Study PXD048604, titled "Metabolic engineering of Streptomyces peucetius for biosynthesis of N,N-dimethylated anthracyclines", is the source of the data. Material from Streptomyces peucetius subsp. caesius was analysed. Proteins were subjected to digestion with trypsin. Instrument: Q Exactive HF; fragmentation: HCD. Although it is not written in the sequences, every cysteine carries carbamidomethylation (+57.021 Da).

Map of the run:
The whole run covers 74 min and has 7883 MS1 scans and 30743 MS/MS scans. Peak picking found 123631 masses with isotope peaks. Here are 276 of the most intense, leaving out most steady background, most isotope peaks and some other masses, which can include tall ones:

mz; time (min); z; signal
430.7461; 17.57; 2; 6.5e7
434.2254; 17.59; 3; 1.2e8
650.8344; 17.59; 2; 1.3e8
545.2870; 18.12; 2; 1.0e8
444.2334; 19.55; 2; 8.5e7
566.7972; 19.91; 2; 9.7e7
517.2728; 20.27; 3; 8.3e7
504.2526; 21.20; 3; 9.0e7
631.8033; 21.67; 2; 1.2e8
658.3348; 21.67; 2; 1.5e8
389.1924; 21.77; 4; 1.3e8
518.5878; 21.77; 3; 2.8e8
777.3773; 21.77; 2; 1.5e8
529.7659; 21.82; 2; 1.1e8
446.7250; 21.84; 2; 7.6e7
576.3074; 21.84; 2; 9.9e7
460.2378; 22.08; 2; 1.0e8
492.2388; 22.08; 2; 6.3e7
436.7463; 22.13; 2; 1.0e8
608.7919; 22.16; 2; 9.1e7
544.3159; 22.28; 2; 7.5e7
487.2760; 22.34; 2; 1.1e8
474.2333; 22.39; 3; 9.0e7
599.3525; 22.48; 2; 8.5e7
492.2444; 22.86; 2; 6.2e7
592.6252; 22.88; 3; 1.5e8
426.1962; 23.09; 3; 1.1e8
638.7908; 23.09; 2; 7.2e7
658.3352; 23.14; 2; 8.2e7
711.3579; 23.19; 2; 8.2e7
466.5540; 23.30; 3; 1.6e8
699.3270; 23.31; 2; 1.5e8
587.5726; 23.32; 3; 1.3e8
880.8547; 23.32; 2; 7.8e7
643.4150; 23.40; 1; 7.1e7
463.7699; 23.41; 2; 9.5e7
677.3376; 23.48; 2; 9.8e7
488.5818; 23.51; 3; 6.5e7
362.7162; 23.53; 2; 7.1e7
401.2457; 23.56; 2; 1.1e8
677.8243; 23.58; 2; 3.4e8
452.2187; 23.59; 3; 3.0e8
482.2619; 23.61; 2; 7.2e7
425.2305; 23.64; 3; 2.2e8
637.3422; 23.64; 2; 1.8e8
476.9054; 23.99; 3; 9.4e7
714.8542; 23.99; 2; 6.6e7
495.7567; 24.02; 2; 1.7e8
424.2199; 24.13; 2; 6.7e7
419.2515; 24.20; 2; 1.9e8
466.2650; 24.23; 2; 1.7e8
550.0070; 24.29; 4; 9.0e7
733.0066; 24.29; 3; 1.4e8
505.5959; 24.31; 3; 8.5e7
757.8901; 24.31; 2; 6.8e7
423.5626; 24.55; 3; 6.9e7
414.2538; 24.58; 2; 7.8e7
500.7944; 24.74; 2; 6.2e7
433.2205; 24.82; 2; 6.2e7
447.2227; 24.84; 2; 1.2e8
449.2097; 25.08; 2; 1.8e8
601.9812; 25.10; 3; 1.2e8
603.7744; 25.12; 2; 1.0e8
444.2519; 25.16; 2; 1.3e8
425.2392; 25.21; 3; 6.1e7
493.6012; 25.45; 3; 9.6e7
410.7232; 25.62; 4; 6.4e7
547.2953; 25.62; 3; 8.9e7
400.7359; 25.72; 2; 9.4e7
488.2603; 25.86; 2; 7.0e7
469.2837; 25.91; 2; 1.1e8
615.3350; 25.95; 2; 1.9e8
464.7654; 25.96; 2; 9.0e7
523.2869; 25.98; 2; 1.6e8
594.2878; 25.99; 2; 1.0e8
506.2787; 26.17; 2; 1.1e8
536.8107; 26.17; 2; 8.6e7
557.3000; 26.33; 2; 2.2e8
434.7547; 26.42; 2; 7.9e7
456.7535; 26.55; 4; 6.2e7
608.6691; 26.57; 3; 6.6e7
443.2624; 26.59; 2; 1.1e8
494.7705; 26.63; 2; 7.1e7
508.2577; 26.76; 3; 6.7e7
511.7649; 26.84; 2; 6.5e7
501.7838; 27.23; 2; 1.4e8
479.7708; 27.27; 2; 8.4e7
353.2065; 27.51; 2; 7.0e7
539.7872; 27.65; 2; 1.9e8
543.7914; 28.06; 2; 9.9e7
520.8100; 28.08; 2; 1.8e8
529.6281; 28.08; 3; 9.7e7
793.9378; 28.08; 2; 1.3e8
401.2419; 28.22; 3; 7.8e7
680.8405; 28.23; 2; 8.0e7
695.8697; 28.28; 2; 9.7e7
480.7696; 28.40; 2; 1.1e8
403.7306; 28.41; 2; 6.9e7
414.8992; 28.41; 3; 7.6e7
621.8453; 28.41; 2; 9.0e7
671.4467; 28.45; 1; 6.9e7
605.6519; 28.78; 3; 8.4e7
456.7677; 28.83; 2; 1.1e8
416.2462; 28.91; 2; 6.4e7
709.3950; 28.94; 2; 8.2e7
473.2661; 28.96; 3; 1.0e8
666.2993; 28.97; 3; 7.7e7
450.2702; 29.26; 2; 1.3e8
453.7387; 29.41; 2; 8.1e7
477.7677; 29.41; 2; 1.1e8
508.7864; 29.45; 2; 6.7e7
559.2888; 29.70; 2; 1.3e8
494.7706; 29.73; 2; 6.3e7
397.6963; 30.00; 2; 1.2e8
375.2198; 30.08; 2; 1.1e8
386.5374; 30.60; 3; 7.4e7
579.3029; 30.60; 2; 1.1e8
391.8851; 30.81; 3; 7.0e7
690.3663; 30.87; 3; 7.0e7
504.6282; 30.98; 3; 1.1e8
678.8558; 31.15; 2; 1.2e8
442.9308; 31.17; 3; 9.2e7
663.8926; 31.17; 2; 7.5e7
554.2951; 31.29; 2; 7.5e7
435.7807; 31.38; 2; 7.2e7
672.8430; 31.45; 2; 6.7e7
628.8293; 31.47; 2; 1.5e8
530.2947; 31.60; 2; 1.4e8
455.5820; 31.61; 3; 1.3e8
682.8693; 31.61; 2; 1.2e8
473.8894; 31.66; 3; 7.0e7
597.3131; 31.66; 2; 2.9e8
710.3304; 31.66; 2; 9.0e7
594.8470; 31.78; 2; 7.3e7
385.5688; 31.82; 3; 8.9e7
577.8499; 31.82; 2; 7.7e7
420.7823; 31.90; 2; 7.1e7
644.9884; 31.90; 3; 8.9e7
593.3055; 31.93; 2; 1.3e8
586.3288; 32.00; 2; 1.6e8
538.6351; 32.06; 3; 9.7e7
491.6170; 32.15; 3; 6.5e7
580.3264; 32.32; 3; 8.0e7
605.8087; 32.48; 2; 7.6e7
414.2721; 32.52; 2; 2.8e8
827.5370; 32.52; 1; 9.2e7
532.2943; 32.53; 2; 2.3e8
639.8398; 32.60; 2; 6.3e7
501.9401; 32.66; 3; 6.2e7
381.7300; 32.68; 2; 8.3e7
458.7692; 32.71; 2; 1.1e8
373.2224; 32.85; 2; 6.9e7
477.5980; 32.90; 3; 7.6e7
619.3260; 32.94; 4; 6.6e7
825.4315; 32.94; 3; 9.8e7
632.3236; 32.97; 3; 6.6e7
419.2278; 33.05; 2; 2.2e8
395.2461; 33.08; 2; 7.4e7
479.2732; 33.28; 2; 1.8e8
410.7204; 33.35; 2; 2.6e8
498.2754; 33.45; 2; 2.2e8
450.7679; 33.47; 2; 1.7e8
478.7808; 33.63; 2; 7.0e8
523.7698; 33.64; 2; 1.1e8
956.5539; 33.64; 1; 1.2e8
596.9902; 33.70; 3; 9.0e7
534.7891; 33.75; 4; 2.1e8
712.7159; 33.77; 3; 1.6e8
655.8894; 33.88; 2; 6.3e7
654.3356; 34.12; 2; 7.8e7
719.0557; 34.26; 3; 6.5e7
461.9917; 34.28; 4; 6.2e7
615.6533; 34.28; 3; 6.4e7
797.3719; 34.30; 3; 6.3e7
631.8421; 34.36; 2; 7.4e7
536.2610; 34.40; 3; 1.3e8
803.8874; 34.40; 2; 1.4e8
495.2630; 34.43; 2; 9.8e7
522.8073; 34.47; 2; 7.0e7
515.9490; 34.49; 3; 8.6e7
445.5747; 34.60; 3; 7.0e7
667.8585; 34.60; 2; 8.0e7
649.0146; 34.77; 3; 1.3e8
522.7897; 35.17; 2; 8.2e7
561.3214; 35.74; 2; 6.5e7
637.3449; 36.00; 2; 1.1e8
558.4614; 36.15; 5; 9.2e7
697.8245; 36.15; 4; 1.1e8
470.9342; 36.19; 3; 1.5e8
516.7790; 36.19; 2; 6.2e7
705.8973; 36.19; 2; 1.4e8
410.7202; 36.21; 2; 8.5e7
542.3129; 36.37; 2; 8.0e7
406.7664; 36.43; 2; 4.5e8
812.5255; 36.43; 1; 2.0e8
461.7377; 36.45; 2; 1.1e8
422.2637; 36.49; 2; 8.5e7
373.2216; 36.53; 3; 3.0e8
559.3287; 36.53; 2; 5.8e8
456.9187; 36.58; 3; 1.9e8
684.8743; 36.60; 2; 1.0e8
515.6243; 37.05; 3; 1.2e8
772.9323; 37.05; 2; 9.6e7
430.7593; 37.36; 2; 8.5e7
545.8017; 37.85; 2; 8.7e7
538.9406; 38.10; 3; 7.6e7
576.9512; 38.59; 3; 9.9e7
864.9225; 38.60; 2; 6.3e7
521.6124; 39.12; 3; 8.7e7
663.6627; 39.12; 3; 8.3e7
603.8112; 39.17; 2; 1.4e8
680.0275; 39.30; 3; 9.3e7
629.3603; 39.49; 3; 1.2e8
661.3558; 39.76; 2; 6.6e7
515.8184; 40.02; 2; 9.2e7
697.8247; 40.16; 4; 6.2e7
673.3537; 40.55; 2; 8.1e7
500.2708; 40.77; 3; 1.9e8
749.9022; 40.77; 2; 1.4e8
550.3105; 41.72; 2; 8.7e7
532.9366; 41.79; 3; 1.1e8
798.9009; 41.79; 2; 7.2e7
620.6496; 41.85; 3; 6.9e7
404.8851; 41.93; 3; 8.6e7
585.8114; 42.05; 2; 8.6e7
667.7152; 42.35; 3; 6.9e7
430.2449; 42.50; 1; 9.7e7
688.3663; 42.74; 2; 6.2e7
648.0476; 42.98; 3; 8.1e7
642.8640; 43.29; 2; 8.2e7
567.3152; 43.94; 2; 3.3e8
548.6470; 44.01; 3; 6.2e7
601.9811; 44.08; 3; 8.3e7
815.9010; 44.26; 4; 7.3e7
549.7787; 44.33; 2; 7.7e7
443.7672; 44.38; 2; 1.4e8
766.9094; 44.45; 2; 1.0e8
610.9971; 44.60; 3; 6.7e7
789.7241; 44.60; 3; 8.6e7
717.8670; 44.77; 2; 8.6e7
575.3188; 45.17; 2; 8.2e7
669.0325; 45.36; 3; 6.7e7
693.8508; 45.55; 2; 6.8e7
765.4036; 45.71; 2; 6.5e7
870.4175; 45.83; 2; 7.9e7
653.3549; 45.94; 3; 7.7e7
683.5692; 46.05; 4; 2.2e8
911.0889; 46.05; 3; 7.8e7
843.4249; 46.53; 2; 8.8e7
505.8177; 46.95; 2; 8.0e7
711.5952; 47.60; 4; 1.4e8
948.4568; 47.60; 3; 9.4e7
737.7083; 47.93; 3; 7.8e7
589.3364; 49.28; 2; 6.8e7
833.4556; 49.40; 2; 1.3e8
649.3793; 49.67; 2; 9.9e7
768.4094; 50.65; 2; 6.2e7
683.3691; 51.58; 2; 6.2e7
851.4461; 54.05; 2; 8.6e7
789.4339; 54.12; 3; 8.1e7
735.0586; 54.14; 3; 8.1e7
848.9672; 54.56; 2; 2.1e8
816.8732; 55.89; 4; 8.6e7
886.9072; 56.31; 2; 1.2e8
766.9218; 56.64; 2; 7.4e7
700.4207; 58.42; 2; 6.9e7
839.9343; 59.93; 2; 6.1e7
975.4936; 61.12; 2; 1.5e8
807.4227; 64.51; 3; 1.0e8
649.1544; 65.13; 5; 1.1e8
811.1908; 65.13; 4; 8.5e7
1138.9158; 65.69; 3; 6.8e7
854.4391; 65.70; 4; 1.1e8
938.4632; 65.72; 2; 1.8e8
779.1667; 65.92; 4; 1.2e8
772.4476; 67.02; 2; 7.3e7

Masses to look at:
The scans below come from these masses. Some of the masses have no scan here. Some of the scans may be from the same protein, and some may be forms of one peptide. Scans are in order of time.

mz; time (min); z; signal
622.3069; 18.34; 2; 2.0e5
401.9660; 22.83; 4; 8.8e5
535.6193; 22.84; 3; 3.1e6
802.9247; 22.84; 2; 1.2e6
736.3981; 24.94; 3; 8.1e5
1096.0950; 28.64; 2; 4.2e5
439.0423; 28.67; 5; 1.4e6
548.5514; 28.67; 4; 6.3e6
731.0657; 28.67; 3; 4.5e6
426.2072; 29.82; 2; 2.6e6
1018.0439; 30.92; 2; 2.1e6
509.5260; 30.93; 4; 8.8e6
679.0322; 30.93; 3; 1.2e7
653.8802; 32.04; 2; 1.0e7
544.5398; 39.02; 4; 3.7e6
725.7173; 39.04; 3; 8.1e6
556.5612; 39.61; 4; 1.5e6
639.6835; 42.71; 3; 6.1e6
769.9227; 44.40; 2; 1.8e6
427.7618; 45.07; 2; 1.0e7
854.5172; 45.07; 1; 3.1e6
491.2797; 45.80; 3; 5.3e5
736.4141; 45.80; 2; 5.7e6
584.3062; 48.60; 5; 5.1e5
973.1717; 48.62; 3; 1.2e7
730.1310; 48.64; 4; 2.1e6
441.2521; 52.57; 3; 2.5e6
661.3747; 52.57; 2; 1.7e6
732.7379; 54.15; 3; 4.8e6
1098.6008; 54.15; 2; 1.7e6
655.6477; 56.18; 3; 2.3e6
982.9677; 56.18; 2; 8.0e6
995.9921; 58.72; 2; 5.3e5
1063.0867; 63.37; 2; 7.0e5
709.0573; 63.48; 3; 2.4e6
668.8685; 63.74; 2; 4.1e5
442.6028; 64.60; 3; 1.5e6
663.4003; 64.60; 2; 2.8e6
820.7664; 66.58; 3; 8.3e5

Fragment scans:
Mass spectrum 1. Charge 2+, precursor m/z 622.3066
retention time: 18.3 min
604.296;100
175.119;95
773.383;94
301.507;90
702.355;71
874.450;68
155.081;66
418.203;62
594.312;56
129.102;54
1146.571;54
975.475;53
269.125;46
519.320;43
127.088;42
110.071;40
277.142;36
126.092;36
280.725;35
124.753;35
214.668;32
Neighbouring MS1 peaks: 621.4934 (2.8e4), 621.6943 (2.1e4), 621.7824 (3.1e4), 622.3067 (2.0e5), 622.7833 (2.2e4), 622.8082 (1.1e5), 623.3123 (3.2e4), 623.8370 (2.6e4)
Interpretation: PGNTTANAVGADR
Confidence: near certain, 99%
Peaks accounted for: 175.12 (y1) | 418.20 (y4) | 702.36 (y7) | 773.38 (y8) | 874.45 (y9) | 975.48 (y10) | 1146.57 (y12) | 155.08 (b2) | 269.13 (b3) | 127.09 (a2)

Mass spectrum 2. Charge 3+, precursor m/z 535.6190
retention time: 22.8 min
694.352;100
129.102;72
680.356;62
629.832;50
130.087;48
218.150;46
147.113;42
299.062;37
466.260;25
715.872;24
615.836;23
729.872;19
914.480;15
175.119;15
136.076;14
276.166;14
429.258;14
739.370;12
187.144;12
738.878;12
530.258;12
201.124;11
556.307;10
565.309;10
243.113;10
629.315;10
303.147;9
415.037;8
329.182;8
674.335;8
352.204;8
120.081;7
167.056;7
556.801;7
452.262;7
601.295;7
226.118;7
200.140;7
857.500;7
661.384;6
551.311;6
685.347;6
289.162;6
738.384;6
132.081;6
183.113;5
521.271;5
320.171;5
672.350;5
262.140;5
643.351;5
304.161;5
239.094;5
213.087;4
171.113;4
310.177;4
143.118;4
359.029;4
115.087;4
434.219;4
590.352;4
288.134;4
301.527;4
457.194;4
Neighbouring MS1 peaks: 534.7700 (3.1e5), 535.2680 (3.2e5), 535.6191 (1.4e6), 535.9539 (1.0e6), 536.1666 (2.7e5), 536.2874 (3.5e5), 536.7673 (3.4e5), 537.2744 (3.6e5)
Interpretation: YRNIRVEPTEEAK
Confidence: near certain, 99%
Peaks accounted for: 147.11 (y1) | 218.15 (y2) | 674.34 (y6) | 320.17 (b2) | 434.22 (b3) | 352.20 (b5^2) | 466.26 (b7^2) | 565.31 (b9^2) | 629.83 (b10^2) | 694.35 (b11^2) | 729.87 (b12^2) | 129.10 (y1-18) | 130.09 (y1-17) | 200.14 (y2-18) | 201.12 (y2-17) | 329.18 (y3-18) | 521.27 (y9-17^2) | 303.15 (b2-17) | 914.48 (b7-17) | 556.31 (b9-18^2) | 556.80 (b9-17^2) | 685.35 (b11-18^2) | 457.19 (int(EPTE)) | 136.08 (immonium Y)

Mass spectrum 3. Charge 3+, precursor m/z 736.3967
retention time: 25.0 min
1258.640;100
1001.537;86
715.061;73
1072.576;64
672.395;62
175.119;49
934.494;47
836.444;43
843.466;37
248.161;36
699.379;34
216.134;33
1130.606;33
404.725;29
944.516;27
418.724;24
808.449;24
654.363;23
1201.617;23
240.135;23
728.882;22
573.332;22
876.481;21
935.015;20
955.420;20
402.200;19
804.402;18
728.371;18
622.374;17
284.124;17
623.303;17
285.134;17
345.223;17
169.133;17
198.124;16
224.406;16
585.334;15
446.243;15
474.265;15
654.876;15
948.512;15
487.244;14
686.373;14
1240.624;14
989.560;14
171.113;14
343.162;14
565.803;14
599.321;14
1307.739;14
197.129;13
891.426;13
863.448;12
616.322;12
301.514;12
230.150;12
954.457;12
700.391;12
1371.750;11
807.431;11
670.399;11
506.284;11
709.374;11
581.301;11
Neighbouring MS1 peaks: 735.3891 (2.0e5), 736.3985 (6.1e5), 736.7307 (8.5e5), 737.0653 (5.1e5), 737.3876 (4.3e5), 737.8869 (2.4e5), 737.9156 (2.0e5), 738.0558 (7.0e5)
Interpretation: RVVTEGGHPASGRPQLM[Oxidation]GITK
Confidence: toss-up, 60%
Could also be: other [toss-up, 40%]
Peaks accounted for: 248.16 (y2) | 1371.75 (y13) | 686.37 (y13^2) | 585.33 (b5) | 699.38 (b7) | 836.44 (b8) | 418.72 (b8^2) | 230.15 (y2-18) | 1307.74 (y13-64) | 808.45 (a8) | 715.06 (p-64^3)

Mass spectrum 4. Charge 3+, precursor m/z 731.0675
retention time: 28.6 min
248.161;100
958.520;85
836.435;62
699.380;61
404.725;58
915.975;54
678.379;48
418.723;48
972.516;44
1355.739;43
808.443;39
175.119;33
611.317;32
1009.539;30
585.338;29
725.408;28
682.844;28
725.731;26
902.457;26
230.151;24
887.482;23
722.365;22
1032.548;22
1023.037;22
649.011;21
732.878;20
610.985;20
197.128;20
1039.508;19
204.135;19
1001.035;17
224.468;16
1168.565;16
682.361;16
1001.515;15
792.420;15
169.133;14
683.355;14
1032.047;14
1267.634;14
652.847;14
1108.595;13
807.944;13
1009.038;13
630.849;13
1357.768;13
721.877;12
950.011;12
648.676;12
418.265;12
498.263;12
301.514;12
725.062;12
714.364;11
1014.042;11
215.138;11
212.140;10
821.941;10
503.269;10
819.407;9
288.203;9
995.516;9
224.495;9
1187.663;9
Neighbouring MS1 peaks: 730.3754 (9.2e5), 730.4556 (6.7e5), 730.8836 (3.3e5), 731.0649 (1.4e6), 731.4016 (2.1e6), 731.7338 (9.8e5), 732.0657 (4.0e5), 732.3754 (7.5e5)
Interpretation: RVVTEGGHPASGRPQLMGITK
Confidence: near certain, 99%
Peaks accounted for: 248.16 (y2) | 418.27 (y4) | 1187.66 (y11) | 1355.74 (y13) | 678.38 (y13^2) | 585.34 (b5) | 699.38 (b7) | 836.44 (b8) | 418.72 (b8^2) | 652.85 (b13^2) | 821.94 (b16^2) | 915.98 (b18^2) | 972.52 (b19^2) | 1023.04 (b20^2) | 230.15 (y2-18) | 1009.04 (y20-18^2) | 1009.54 (y20-17^2) | 682.36 (b7-17) | 819.41 (b8-17) | 1014.04 (b20-18^2) | 808.44 (a8) | 725.06 (p-18^3) | 197.13 (int(IT-18)) | 215.14 (int(IT))

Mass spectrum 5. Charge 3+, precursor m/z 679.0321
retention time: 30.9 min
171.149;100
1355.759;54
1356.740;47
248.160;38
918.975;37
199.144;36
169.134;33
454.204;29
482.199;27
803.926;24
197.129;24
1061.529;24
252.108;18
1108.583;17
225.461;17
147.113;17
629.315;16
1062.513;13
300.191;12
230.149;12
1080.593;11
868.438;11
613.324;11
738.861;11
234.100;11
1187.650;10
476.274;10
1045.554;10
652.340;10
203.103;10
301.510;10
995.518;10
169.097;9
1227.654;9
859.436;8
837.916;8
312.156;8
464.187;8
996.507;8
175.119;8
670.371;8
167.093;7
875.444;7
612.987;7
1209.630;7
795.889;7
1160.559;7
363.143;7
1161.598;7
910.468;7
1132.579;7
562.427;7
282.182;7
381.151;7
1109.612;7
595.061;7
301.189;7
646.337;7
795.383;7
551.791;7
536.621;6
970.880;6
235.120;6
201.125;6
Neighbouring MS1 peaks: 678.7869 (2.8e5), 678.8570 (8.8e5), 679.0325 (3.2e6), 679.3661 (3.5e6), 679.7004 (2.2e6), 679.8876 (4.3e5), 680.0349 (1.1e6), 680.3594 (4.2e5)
Compared with scan 4, this peptide measures about 156.11 Da lighter. The peaks in common include that scan's y2, y11 and y13. Moved by the same mass, divided by the ion's charge: that scan's b18^2 to 837.92 (b17^2 here).
Interpretation: VVTEGGHPASGRPQLMGITK
Confidence: very likely, 90%
Peaks accounted for: 147.11 (y1) | 248.16 (y2) | 1187.65 (y11) | 1355.76 (y13) | 803.93 (y16^2) | 868.44 (y17^2) | 918.98 (y18^2) | 612.99 (y18^3) | 199.14 (b2) | 300.19 (b3) | 837.92 (b17^2) | 230.15 (y2-18) | 201.13 (y4-17^2) | 859.44 (y17-18^2) | 910.47 (y18-17^2) | 282.18 (b3-18) | 171.15 (a2) | 169.10 (int(PA)) | 235.12 (int(HP)) | 252.11 (int(GGH)) | 381.15 (int(EGGH)) | 613.32 (y18^3 isotope)

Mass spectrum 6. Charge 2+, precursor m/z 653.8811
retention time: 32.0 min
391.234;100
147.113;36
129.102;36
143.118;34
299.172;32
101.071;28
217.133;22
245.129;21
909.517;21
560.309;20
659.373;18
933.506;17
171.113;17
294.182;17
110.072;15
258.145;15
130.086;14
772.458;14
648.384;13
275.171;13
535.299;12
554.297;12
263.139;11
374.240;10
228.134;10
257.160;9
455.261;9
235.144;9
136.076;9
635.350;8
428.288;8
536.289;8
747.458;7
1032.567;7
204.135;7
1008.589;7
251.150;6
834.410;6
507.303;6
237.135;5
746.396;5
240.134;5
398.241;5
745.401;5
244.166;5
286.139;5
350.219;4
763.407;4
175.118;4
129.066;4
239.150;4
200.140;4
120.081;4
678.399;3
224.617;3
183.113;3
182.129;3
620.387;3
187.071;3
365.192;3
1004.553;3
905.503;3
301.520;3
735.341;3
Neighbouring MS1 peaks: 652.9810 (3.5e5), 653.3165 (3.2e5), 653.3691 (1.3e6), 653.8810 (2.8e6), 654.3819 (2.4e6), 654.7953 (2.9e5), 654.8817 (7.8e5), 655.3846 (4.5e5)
Interpretation: AVQVHLVGEVQK
Confidence: near certain, 99%
Peaks accounted for: 147.11 (y1) | 275.17 (y2) | 374.24 (y3) | 560.31 (y5) | 659.37 (y6) | 772.46 (y7) | 909.52 (y8) | 455.26 (y8^2) | 1008.59 (y9) | 171.11 (b2) | 299.17 (b3) | 398.24 (b4) | 535.30 (b5) | 648.38 (b6) | 747.46 (b7) | 129.10 (y1-18) | 130.09 (y1-17) | 257.16 (y2-18) | 258.15 (y2-17) | 143.12 (a2) | 507.30 (a5) | 620.39 (a6) | 187.07 (int(GE)) | 200.14 (int(VQ-28)) | 228.13 (int(VQ)) | 237.14 (int(VH)) | 251.15 (int(HL)) | 286.14 (int(VGE)) | 350.22 (int(VHL)) | 365.19 (int(QVH)) | 101.07 (immonium Q) | 110.07 (immonium H)

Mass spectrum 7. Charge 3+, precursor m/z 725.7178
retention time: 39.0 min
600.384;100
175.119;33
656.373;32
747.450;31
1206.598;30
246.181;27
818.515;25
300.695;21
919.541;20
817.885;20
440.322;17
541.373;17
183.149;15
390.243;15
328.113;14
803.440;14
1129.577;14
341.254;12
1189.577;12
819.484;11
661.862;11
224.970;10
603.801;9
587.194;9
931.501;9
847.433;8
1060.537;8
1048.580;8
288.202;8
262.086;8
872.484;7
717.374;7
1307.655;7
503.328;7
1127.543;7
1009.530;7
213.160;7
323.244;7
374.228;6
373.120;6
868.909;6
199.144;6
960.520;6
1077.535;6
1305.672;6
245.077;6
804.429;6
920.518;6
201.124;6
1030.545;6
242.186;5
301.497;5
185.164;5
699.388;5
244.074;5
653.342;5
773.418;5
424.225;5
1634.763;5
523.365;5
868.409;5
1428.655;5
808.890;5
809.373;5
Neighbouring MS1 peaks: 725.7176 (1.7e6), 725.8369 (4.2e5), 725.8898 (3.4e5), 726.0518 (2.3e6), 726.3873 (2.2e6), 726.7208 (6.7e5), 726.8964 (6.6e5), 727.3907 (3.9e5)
Interpretation: KIVVTPDDGSDETAFPISKR
Confidence: toss-up, 50%
Could also be: KLVVTPDDGSDETAFPISKR [toss-up, 50%]
The I/L forms fit the peaks equally well.
Peaks accounted for (first sequence): 175.12 (y1) | 390.24 (y3) | 503.33 (y4) | 600.38 (y5) | 300.70 (y5^2) | 747.45 (y6) | 374.23 (y6^2) | 919.54 (y8) | 1048.58 (y9) | 1307.66 (y12) | 1634.76 (y15) | 817.89 (y15^2) | 868.41 (y16^2) | 242.19 (b2) | 341.25 (b3) | 440.32 (b4) | 541.37 (b5) | 809.37 (y15-17^2) | 323.24 (b3-18) | 523.37 (b5-18) | 185.16 (int(IV-28)) | 199.14 (int(VV)) | 201.12 (int(VT)) | 213.16 (int(IV)) | 245.08 (int(DE)) | 328.11 (int(PDD)) | 587.19 (int(PDDGSD)) | 868.91 (y16^2 isotope)

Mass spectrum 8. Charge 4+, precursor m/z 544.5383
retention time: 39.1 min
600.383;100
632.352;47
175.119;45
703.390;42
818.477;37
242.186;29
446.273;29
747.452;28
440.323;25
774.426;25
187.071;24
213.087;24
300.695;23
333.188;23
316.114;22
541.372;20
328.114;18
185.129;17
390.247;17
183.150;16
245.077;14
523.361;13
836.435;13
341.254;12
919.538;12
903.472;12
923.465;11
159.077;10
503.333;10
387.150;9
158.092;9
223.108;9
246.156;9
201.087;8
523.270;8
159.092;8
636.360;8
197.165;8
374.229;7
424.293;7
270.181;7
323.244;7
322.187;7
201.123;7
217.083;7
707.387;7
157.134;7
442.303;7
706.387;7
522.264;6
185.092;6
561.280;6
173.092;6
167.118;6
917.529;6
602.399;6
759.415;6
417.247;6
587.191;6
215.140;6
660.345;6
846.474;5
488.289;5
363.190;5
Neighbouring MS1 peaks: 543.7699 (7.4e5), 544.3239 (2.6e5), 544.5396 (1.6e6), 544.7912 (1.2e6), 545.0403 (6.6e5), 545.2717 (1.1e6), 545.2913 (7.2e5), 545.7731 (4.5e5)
Interpretation: KIVVTPDDGSDETAFPISKR
Confidence: toss-up, 50%
Could also be: KLVVTPDDGSDETAFPISKR [toss-up, 50%]
The I/L forms fit the peaks equally well.
Peaks accounted for (first sequence): 175.12 (y1) | 390.25 (y3) | 503.33 (y4) | 600.38 (y5) | 300.70 (y5^2) | 747.45 (y6) | 374.23 (y6^2) | 919.54 (y8) | 242.19 (b2) | 341.25 (b3) | 440.32 (b4) | 541.37 (b5) | 158.09 (y1-17) | 323.24 (b3-18) | 523.36 (b5-18) | 173.09 (int(TA)) | 185.09 (int(PD-28)) | 201.12 (int(VT)) | 213.09 (int(PD)) | 217.08 (int(DE-28)) | 245.08 (int(DE)) | 328.11 (int(PDD)) | 587.19 (int(PDDGSD))
Apparently also in the isolation window: ADEAAWLSAR (2+, m/z 545.27): 187.07 (b2) | 246.16 (y2) | 316.11 (b3) | 333.19 (y3) | 387.15 (b4) | 446.27 (y4) | 632.35 (y5) | 703.39 (y6) | 774.43 (y7) | 903.47 (y8)

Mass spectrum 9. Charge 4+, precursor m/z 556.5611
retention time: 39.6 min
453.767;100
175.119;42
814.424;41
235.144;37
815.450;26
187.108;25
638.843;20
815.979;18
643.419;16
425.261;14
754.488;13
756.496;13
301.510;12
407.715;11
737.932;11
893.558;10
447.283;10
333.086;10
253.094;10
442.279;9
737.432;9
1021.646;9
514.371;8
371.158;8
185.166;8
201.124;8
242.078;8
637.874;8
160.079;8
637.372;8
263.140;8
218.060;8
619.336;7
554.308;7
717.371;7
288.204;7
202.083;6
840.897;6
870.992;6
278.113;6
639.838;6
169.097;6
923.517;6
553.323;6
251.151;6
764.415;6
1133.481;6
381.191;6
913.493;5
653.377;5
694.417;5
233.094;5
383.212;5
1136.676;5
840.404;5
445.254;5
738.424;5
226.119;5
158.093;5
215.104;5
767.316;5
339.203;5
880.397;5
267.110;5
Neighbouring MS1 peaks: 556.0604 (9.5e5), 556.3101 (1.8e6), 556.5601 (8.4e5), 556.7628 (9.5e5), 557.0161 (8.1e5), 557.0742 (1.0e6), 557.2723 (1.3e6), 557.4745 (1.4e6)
Interpretation: VYNSQGVSIHDKHIEIIIR via the M+2 peak
Confidence: near certain, 98%
Peaks accounted for: 175.12 (y1) | 288.20 (y2) | 514.37 (y4) | 643.42 (y5) | 756.50 (y6) | 893.56 (y7) | 447.28 (y7^2) | 1021.65 (y8) | 1136.68 (y9) | 637.37 (y10^2) | 737.43 (y12^2) | 263.14 (b2) | 158.09 (y1-17) | 870.99 (y15-17^2) | 235.14 (a2) | 381.19 (int(HDK)) | 637.87 (y10^2 isotope) | 737.93 (y12^2 isotope)

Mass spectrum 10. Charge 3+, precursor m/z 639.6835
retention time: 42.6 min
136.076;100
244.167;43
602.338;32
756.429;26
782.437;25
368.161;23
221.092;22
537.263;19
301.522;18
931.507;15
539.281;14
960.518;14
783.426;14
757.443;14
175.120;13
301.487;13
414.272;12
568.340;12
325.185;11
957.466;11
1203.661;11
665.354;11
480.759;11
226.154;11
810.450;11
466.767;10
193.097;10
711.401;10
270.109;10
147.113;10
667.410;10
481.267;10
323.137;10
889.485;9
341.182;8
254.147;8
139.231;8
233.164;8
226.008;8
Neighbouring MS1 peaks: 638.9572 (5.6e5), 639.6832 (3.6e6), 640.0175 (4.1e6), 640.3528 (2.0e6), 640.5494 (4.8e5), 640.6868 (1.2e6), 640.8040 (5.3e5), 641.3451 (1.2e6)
Interpretation: no peptide assigned

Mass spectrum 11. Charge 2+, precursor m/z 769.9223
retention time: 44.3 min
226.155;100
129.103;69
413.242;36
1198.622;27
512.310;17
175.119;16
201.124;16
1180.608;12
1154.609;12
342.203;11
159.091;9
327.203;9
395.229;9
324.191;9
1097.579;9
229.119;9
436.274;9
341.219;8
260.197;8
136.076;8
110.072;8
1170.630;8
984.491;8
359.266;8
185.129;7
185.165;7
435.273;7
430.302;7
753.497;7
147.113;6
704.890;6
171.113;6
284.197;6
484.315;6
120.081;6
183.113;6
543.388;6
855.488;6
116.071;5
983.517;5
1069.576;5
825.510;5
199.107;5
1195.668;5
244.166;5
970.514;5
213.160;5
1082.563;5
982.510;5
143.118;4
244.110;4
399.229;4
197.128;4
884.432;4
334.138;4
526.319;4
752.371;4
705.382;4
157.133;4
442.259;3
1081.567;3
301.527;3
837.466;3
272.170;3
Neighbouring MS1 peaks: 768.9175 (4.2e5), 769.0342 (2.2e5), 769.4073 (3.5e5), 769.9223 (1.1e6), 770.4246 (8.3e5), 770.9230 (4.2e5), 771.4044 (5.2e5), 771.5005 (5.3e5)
Interpretation: EVN[Deamidated]GQRLWLTPKP
Confidence: likely, 80%
Could also be: other [long shot, 20%]
Peaks accounted for: 116.07 (y1) | 244.17 (y2) | 341.22 (y3) | 229.12 (b2) | 984.49 (b8) | 1097.58 (b9) | 1198.62 (b10) | 226.16 (y2-18) | 324.19 (y3-17) | 1180.61 (b10-18) | 201.12 (a2) | 1069.58 (a9) | 1170.63 (a10) | 159.09 (immonium W)

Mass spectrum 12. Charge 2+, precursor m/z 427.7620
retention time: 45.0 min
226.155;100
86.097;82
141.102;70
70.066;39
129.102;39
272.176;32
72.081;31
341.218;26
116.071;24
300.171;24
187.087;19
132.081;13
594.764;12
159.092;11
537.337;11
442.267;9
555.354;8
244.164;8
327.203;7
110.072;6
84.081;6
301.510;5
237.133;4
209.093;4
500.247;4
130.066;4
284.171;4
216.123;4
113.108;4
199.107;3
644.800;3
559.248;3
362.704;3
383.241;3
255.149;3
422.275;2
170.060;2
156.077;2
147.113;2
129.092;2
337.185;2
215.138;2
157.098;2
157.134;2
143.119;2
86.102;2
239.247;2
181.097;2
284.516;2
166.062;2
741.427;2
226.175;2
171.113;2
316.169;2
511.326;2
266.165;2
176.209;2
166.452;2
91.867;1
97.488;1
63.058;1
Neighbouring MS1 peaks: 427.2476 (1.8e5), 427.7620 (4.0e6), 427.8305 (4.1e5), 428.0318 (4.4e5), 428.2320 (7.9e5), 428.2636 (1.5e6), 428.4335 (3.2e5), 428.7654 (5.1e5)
Interpretation: LWLTPKP
Confidence: near certain, 99%
Peaks accounted for: 116.07 (y1) | 244.16 (y2) | 341.22 (y3) | 442.27 (y4) | 555.35 (y5) | 741.43 (y6) | 300.17 (b2) | 226.16 (y2-18) | 537.34 (y5-18) | 362.70 (y6-17^2) | 272.18 (a2) | 171.11 (int(TP-28)) | 181.10 (int(TP-18)) | 199.11 (int(TP)) | 215.14 (int(LT)) | 327.20 (int(TPK)) | 70.07 (immonium P) | 84.08 (immonium K-17) | 86.10 (immonium L/I) | 159.09 (immonium W)

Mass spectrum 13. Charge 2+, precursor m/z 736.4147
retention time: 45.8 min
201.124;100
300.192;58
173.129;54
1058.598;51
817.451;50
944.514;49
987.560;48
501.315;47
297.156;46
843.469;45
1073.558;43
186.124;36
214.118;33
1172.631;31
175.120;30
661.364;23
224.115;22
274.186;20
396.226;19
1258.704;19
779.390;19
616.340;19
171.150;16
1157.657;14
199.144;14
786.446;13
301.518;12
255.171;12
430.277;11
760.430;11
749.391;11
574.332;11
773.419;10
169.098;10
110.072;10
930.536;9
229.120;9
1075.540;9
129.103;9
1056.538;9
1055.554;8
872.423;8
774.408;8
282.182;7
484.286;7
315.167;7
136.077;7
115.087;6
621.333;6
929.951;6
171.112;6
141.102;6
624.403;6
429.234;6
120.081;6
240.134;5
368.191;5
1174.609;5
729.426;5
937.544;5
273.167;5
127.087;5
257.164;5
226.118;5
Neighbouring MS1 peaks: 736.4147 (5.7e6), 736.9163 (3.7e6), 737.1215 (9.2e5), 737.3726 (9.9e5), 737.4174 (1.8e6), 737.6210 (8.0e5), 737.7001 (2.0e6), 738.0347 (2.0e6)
Interpretation: SLVVETGGLDAGVVR
Confidence: near certain, 99%
Peaks accounted for: 175.12 (y1) | 274.19 (y2) | 430.28 (y4) | 501.32 (y5) | 616.34 (y6) | 729.43 (y7) | 786.45 (y8) | 843.47 (y9) | 944.51 (y10) | 1073.56 (y11) | 1172.63 (y12) | 201.12 (b2) | 300.19 (b3) | 257.16 (y2-17) | 484.29 (y5-17) | 1055.55 (y11-18) | 1056.54 (y11-17) | 282.18 (b3-18) | 173.13 (a2) | 171.11 (int(GL)) | 171.15 (int(VV-28)) | 199.14 (int(VV)) | 229.12 (int(VE)) | 429.23 (int(VVET))

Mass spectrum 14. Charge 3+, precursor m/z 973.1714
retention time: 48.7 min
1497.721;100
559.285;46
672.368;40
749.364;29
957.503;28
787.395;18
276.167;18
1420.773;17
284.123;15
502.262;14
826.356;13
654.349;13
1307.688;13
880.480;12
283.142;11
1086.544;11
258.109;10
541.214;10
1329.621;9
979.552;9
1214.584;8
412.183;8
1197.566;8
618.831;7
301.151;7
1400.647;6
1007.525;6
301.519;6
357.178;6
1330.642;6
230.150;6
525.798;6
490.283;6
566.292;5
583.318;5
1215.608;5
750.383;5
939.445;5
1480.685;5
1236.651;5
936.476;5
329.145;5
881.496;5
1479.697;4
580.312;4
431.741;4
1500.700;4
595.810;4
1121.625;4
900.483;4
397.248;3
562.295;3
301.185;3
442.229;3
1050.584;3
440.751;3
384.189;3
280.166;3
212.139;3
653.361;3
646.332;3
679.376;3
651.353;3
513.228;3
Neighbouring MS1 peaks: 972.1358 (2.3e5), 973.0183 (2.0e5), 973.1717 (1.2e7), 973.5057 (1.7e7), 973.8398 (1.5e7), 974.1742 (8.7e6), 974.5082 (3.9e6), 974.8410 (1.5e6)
Interpretation: TKAPANPTVVAADAIPADQEGLDIGPETR
Confidence: near certain, 99%
Peaks accounted for: 276.17 (y2) | 502.26 (y4) | 559.29 (y5) | 672.37 (y6) | 787.40 (y7) | 900.48 (y8) | 957.50 (y9) | 1086.54 (y10) | 1214.58 (y11) | 1329.62 (y12) | 1400.65 (y13) | 1497.72 (y14) | 749.36 (y14^2) | 230.15 (b2) | 301.19 (b3) | 583.32 (b6) | 880.48 (b9) | 440.75 (b9^2) | 979.55 (b10) | 490.28 (b10^2) | 1050.58 (b11) | 525.80 (b11^2) | 1121.63 (b12) | 1236.65 (b13) | 618.83 (b13^2) | 1307.69 (b14) | 654.35 (b14^2) | 1420.77 (b15) | 442.23 (y8-17^2) | 1197.57 (y11-17) | 1479.70 (y14-18) | 1480.69 (y14-17) | 212.14 (b2-18) | 566.29 (b6-17) | 431.74 (b9-18^2) | 258.11 (int(QE)) | 283.14 (int(PAN)) | 284.12 (int(PAD)) | 329.15 (int(AADA)) | 357.18 (int(VAAD)) | 384.19 (int(ANPT)) | 412.18 (int(PADQ))

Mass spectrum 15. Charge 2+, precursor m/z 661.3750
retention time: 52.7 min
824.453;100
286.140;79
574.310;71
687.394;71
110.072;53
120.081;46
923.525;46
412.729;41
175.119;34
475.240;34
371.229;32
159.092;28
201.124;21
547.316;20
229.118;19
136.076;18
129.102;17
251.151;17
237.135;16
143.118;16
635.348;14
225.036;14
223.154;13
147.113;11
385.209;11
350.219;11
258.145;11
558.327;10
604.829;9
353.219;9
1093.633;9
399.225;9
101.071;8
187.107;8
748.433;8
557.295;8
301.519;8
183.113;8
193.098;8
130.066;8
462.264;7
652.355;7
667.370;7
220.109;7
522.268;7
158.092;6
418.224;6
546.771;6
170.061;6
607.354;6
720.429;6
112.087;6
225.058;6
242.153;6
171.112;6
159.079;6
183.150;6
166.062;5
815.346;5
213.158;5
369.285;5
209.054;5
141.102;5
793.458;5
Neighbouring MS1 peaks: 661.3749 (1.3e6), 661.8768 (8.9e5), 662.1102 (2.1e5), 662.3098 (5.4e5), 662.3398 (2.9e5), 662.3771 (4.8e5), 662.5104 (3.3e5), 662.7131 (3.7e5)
Interpretation: IDGLVHLVGGWR
Confidence: near certain, 99%
Peaks accounted for: 175.12 (y1) | 418.22 (y3) | 475.24 (y4) | 574.31 (y5) | 687.39 (y6) | 824.45 (y7) | 412.73 (y7^2) | 923.53 (y8) | 462.26 (y8^2) | 1093.63 (y10) | 547.32 (y10^2) | 604.83 (y11^2) | 229.12 (b2) | 286.14 (b3) | 399.23 (b4) | 635.35 (b6) | 748.43 (b7) | 158.09 (y1-17) | 201.12 (a2) | 258.15 (a3) | 371.23 (a4) | 607.35 (a6) | 143.12 (int(GL-28)) | 171.11 (int(GL)) | 213.16 (int(LV)) | 223.15 (int(HL-28)) | 237.14 (int(VH)) | 251.15 (int(HL)) | 350.22 (int(LVH)) | 385.21 (int(DGLV)) | 110.07 (immonium H) | 112.09 (immonium R-17) | 159.09 (immonium W)

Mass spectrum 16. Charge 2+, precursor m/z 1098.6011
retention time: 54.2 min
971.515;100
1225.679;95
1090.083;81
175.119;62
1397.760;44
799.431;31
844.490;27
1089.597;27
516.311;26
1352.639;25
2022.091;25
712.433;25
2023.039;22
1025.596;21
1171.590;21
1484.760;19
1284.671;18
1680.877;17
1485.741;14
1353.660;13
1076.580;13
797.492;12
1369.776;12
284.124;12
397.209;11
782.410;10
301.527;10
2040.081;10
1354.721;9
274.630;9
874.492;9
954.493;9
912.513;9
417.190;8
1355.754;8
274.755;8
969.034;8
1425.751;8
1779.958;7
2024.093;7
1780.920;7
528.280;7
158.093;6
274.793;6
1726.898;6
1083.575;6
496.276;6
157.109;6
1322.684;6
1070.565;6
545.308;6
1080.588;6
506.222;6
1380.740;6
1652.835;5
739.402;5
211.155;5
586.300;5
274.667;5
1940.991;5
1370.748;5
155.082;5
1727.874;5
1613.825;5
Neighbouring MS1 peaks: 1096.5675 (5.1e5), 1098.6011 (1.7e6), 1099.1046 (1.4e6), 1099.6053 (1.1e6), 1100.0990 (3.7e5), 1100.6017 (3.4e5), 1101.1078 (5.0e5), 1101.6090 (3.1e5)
Interpretation: RVTIIESGDAELLPGELVER
Confidence: near certain, 99%
Peaks accounted for: 175.12 (y1) | 516.31 (y4) | 799.43 (y7) | 912.51 (y8) | 1025.60 (y9) | 1225.68 (y11) | 1484.76 (y14) | 1613.83 (y15) | 1726.90 (y16) | 1940.99 (y18) | 2040.08 (y19) | 712.43 (b6) | 971.52 (b9) | 1171.59 (b11) | 586.30 (b11^2) | 1284.67 (b12) | 1397.76 (b13) | 1680.88 (b16) | 2022.09 (b19) | 157.11 (y1-18) | 158.09 (y1-17) | 782.41 (y7-17) | 1322.68 (y12-18) | 2023.04 (y19-17) | 954.49 (b9-17) | 1380.74 (b13-17) | 739.40 (b14-17^2) | 1089.60 (p-18^2) | 1090.08 (p-17^2) | 155.08 (int(PG)) | 284.12 (int(PGE)) | 397.21 (int(LPGE)) | 496.28 (int(PGELV))

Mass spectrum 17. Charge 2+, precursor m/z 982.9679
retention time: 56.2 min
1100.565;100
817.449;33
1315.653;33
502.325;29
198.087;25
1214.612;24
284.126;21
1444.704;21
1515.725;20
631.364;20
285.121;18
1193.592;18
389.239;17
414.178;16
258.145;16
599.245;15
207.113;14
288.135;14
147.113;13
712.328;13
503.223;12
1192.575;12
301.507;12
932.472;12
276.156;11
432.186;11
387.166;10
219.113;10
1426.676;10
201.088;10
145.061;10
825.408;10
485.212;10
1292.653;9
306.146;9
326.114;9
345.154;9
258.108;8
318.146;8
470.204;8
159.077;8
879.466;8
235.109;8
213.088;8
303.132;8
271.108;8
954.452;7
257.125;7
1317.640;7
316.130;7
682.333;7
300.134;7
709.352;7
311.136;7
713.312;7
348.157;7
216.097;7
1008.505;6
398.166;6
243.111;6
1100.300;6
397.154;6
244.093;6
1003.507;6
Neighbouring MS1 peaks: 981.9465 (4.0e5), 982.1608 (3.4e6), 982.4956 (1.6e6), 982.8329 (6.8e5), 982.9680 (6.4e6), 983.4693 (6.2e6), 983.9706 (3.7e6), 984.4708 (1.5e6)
Interpretation: GSASFAETNPADWELLEK
Confidence: near certain, 99%
Peaks accounted for: 147.11 (y1) | 276.16 (y2) | 389.24 (y3) | 502.33 (y4) | 631.36 (y5) | 817.45 (y6) | 932.47 (y7) | 1003.51 (y8) | 1100.57 (y9) | 1214.61 (y10) | 1315.65 (y11) | 1444.70 (y12) | 1515.73 (y13) | 954.45 (y17^2) | 145.06 (b2) | 216.10 (b3) | 303.13 (b4) | 258.15 (y2-18) | 1426.68 (y12-18) | 198.09 (b3-18) | 285.12 (b4-18) | 432.19 (b5-18) | 503.22 (b6-18) | 159.08 (int(SA)) | 201.09 (int(AE)) | 207.11 (int(SF-28)) | 219.11 (int(FA)) | 235.11 (int(SF)) | 284.13 (int(PAD)) | 288.14 (int(WE-28)) | 306.15 (int(ASF)) | 316.13 (int(WE)) | 348.16 (int(FAE)) | 398.17 (int(NPAD)) | 470.20 (int(PADW)) | 599.25 (int(PADWE)) | 712.33 (int(PADWEL))

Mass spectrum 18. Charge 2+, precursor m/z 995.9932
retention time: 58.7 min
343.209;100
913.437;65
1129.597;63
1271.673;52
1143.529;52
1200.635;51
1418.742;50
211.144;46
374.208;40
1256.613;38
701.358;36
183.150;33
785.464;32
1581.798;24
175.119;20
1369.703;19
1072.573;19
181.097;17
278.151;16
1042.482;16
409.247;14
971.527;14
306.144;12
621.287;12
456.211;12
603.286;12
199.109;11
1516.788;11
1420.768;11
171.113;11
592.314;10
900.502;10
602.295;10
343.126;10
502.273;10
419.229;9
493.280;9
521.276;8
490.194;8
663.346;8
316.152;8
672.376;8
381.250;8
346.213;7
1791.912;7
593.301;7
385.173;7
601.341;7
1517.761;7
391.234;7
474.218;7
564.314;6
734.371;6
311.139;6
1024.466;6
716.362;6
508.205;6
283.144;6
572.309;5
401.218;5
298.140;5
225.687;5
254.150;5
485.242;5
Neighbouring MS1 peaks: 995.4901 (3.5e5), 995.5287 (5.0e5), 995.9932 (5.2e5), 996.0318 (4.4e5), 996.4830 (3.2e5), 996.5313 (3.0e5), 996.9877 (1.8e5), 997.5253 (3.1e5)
Interpretation: SDISAFLLTEPDVGSDPAR via the M+1 peak
Confidence: near certain, 99%
Peaks accounted for: 175.12 (y1) | 343.21 (y3) | 602.30 (y6) | 701.36 (y7) | 913.44 (y9) | 1042.48 (y10) | 1143.53 (y11) | 1256.61 (y12) | 1369.70 (y13) | 316.15 (b3) | 474.22 (b5) | 621.29 (b6) | 734.37 (b7) | 1024.47 (y10-18) | 298.14 (b3-18) | 385.17 (b4-18) | 456.21 (b5-18) | 716.36 (b7-18) | 306.14 (int(SAF)) | 419.23 (int(ISAF))

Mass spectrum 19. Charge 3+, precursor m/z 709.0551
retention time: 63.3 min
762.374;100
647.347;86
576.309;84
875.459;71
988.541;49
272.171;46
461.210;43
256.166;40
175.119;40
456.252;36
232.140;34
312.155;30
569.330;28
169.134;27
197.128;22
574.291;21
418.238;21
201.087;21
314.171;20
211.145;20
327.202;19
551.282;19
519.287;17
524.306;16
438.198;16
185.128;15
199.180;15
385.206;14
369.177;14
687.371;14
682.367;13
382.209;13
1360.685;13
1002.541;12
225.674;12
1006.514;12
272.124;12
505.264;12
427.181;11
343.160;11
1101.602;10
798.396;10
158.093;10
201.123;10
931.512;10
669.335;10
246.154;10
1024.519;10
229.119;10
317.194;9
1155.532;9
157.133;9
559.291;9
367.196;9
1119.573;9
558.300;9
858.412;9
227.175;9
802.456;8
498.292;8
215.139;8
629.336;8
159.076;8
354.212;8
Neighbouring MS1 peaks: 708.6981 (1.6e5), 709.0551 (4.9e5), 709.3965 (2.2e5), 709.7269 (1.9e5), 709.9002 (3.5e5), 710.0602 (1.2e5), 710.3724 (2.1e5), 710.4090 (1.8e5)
Interpretation: AALAELPVDGSIILDAGTTAAR
Confidence: near certain, 99%
Peaks accounted for: 175.12 (y1) | 246.15 (y2) | 317.19 (y3) | 418.24 (y4) | 519.29 (y5) | 576.31 (y6) | 647.35 (y7) | 762.37 (y8) | 875.46 (y9) | 988.54 (y10) | 1360.69 (y14) | 256.17 (b3) | 327.20 (b4) | 456.25 (b5) | 569.33 (b6) | 1024.52 (b11) | 158.09 (y1-17) | 558.30 (y6-18) | 559.29 (y6-17) | 629.34 (y7-18) | 1006.51 (b11-18) | 157.13 (int(AL-28)) | 159.08 (int(GT)) | 169.13 (int(PV-28)) | 185.13 (int(AL)) | 197.13 (int(PV)) | 199.18 (int(II-28)) | 201.09 (int(AE)) | 201.12 (int(SI)) | 211.15 (int(LP)) | 227.18 (int(II)) | 229.12 (int(LD)) | 272.12 (int(VDG)) | 312.16 (int(PVD)) | 314.17 (int(LAE)) | 369.18 (int(PVDG)) | 385.21 (int(ALAE))

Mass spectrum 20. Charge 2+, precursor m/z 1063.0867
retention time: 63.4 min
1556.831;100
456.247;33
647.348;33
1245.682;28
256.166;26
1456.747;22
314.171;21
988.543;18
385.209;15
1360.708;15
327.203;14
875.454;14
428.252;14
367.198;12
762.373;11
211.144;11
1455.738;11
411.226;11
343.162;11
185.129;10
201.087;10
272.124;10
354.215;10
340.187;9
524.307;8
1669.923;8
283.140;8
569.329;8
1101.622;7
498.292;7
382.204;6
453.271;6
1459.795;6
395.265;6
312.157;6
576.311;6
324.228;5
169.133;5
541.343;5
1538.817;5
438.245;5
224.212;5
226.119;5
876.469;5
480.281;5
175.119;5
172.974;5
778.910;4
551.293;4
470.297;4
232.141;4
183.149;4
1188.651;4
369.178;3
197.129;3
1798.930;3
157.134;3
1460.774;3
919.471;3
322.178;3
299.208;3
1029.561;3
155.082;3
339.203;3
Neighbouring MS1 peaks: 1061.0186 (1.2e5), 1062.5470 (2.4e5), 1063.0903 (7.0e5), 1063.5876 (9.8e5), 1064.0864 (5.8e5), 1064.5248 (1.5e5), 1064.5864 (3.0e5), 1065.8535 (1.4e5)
The same neutral mass as scan 19, in a different charge state and at about the same time. Shared peaks include scan 19's b6, y1, y6, y7, y8, y9, y10 and y14.
Interpretation: AALAELPVDGSIILDAGTTAAR
Confidence: near certain, 99%
Peaks accounted for: 175.12 (y1) | 576.31 (y6) | 647.35 (y7) | 762.37 (y8) | 875.45 (y9) | 988.54 (y10) | 1101.62 (y11) | 1188.65 (y12) | 1245.68 (y13) | 1360.71 (y14) | 1556.83 (y16) | 1669.92 (y17) | 256.17 (b3) | 327.20 (b4) | 456.25 (b5) | 569.33 (b6) | 1538.82 (y16-18) | 299.21 (a4) | 428.25 (a5) | 157.13 (int(AL-28)) | 169.13 (int(PV-28)) | 183.15 (int(LP-28)) | 185.13 (int(AL)) | 197.13 (int(PV)) | 201.09 (int(AE)) | 211.14 (int(LP)) | 272.12 (int(VDG)) | 312.16 (int(PVD)) | 314.17 (int(LAE)) | 322.18 (int(ELP-18)) | 340.19 (int(ELP)) | 369.18 (int(PVDG)) | 385.21 (int(ALAE)) | 411.23 (int(AELP))

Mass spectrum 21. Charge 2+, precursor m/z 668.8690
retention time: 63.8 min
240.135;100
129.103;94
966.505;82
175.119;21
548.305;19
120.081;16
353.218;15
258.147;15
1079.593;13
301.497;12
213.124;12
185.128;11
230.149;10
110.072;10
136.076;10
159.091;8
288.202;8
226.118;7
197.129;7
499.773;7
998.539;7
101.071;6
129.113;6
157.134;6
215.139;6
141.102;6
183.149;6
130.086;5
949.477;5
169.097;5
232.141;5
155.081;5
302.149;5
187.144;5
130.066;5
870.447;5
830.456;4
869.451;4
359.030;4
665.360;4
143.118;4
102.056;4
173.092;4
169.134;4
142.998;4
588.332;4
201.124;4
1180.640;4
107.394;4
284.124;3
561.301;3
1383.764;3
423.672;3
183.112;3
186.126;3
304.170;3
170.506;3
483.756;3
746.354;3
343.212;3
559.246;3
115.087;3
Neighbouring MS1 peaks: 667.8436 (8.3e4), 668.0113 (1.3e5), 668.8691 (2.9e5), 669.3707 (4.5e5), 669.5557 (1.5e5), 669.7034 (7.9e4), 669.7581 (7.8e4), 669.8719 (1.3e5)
Interpretation: no confident match

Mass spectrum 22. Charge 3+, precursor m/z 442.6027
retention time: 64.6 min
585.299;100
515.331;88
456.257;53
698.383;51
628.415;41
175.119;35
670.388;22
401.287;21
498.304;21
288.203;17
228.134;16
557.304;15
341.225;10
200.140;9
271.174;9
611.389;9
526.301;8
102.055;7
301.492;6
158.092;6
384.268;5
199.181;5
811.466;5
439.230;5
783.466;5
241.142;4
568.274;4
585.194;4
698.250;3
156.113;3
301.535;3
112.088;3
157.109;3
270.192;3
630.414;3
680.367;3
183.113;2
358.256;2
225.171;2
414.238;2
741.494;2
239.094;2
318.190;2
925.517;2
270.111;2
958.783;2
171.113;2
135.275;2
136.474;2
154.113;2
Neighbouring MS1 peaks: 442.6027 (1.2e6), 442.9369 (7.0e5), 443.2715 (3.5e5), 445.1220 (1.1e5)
Interpretation: RLADELLNLLR
Confidence: near certain, 99%
Peaks accounted for: 175.12 (y1) | 288.20 (y2) | 401.29 (y3) | 515.33 (y4) | 628.42 (y5) | 741.49 (y6) | 270.19 (b2) | 456.26 (b4) | 585.30 (b5) | 698.38 (b6) | 811.47 (b7) | 925.52 (b8) | 157.11 (y1-18) | 158.09 (y1-17) | 271.17 (y2-17) | 498.30 (y4-17) | 611.39 (y5-17) | 439.23 (b4-17) | 568.27 (b5-17) | 680.37 (b6-18) | 557.30 (a5) | 670.39 (a6) | 200.14 (int(LN-28)) | 228.13 (int(LN)) | 102.06 (immonium E) | 112.09 (immonium R-17)

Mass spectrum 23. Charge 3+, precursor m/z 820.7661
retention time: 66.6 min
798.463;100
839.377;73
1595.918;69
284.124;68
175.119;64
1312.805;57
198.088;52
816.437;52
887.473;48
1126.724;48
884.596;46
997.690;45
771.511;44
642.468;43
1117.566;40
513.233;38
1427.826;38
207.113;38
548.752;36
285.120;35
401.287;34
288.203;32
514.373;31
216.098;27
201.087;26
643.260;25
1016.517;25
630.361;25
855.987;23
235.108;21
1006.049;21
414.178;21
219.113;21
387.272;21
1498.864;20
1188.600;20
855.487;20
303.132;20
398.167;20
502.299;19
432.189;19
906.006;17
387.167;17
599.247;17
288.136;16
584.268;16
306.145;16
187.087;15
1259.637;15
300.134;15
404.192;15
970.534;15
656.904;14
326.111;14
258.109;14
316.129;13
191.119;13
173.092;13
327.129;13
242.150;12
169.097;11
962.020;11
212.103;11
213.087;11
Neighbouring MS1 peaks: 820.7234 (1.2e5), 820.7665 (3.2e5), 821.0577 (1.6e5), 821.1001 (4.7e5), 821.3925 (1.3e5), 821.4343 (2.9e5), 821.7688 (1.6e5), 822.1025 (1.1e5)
Compared with scan 17, the neutral mass is about 495.36 Da heavier. Shared peaks include that scan's b3 and b4. Shifted by that mass: that scan's y1 to 642.47 (y5 here), y2 to 771.51 (y6 here), y3 to 884.60 (y7 here), y4 to 997.69 (y8 here), y5 to 1126.72 (y9 here).
Interpretation: GSASFAETNPADWELLEKLLIR
Confidence: near certain, 99%
Peaks accounted for: 175.12 (y1) | 288.20 (y2) | 401.29 (y3) | 514.37 (y4) | 642.47 (y5) | 771.51 (y6) | 884.60 (y7) | 997.69 (y8) | 1126.72 (y9) | 1312.81 (y10) | 656.90 (y10^2) | 1427.83 (y11) | 1498.86 (y12) | 1595.92 (y13) | 798.46 (y13^2) | 855.49 (y14^2) | 906.01 (y15^2) | 970.53 (y16^2) | 1006.05 (y17^2) | 216.10 (b3) | 303.13 (b4) | 962.02 (y16-17^2) | 198.09 (b3-18) | 285.12 (b4-18) | 432.19 (b5-18) | 169.10 (int(PA)) | 173.09 (int(AE-28)) | 191.12 (int(FA-28)) | 201.09 (int(AE)) | 207.11 (int(SF-28)) | 212.10 (int(NP)) | 219.11 (int(FA)) | 235.11 (int(SF)) | 284.12 (int(PAD)) | 288.14 (int(WE-28)) | 306.15 (int(ASF)) | 316.13 (int(WE)) | 398.17 (int(NPAD)) | 599.25 (int(PADWE)) | 855.99 (y14^2 isotope)

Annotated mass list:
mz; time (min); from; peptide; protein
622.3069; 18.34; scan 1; PGNTTANAVGADR; -
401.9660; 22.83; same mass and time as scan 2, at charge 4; YRNIRVEPTEEAK; rpoC
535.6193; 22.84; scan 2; YRNIRVEPTEEAK; rpoC
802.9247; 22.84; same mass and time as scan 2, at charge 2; YRNIRVEPTEEAK; rpoC
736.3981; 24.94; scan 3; RVVTEGGHPASGRPQLM[Oxidation]GITK (uncertain); rpoC, if the peptide is right
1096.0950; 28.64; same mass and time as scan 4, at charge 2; RVVTEGGHPASGRPQLMGITK; rpoC
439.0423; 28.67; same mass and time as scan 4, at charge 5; RVVTEGGHPASGRPQLMGITK; rpoC
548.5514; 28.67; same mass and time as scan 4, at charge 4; RVVTEGGHPASGRPQLMGITK; rpoC
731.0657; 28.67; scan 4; RVVTEGGHPASGRPQLMGITK; rpoC
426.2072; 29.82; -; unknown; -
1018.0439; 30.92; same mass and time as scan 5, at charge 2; VVTEGGHPASGRPQLMGITK; rpoC
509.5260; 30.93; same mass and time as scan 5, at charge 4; VVTEGGHPASGRPQLMGITK; rpoC
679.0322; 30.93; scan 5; VVTEGGHPASGRPQLMGITK; rpoC
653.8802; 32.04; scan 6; AVQVHLVGEVQK; rpoC
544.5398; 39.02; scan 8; KIVVTPDDGSDETAFPISKR (I or L uncertain); rpoC
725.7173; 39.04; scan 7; KIVVTPDDGSDETAFPISKR (I or L uncertain); rpoC
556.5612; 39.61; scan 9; VYNSQGVSIHDKHIEIIIR via the M+2 peak; rpoC
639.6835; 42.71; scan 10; unknown; -
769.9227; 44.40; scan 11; EVN[Deamidated]GQRLWLTPKP (uncertain); SDR family NAD(P)-dependent oxidoreductase (A0ABY6I1P9), if the peptide is right
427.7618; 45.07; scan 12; LWLTPKP; SDR family NAD(P)-dependent oxidoreductase (A0ABY6I1P9)
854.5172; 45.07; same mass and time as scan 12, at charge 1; LWLTPKP; SDR family NAD(P)-dependent oxidoreductase (A0ABY6I1P9)
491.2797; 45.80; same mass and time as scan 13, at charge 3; SLVVETGGLDAGVVR; -
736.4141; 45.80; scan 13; SLVVETGGLDAGVVR; -
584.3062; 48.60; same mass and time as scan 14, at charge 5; TKAPANPTVVAADAIPADQEGLDIGPETR; -
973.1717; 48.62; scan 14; TKAPANPTVVAADAIPADQEGLDIGPETR; -
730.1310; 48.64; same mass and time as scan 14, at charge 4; TKAPANPTVVAADAIPADQEGLDIGPETR; -
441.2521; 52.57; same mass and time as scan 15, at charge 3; IDGLVHLVGGWR; SDR family NAD(P)-dependent oxidoreductase (A0ABY6I1P9)
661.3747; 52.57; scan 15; IDGLVHLVGGWR; SDR family NAD(P)-dependent oxidoreductase (A0ABY6I1P9)
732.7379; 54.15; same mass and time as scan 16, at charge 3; RVTIIESGDAELLPGELVER; rpoC
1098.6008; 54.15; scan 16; RVTIIESGDAELLPGELVER; rpoC
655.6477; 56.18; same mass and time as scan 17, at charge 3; GSASFAETNPADWELLEK; SDR family NAD(P)-dependent oxidoreductase (A0ABY6I1P9)
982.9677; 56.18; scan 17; GSASFAETNPADWELLEK; SDR family NAD(P)-dependent oxidoreductase (A0ABY6I1P9)
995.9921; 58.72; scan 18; SDISAFLLTEPDVGSDPAR via the M+1 peak; -
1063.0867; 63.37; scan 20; AALAELPVDGSIILDAGTTAAR; -
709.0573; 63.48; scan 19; AALAELPVDGSIILDAGTTAAR; -
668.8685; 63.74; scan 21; unknown; -
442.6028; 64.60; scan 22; RLADELLNLLR; -
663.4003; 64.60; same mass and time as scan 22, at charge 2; RLADELLNLLR; -
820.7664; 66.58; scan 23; GSASFAETNPADWELLEKLLIR; SDR family NAD(P)-dependent oxidoreductase (A0ABY6I1P9)

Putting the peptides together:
- Scans 2, 4, 5, 6, 7, 8, 9 and 16: 7 peptides of DNA-directed RNA polymerase subunit beta' (rpoC, A0ABY6I9X6). These scans cover residues 1058-1077, 1112-1142, 1147-1166, 1175-1195 and 1250-1262 of its 1299 residues. Scan 3 may belong here too.
- Scans 12, 15, 17 and 23: 4 peptides of SDR family NAD(P)-dependent oxidoreductase (OGH68_04265, A0ABY6I1P9). These scans cover residues 91-124 and 245-251 of its 251 residues. Scan 11 may belong here too.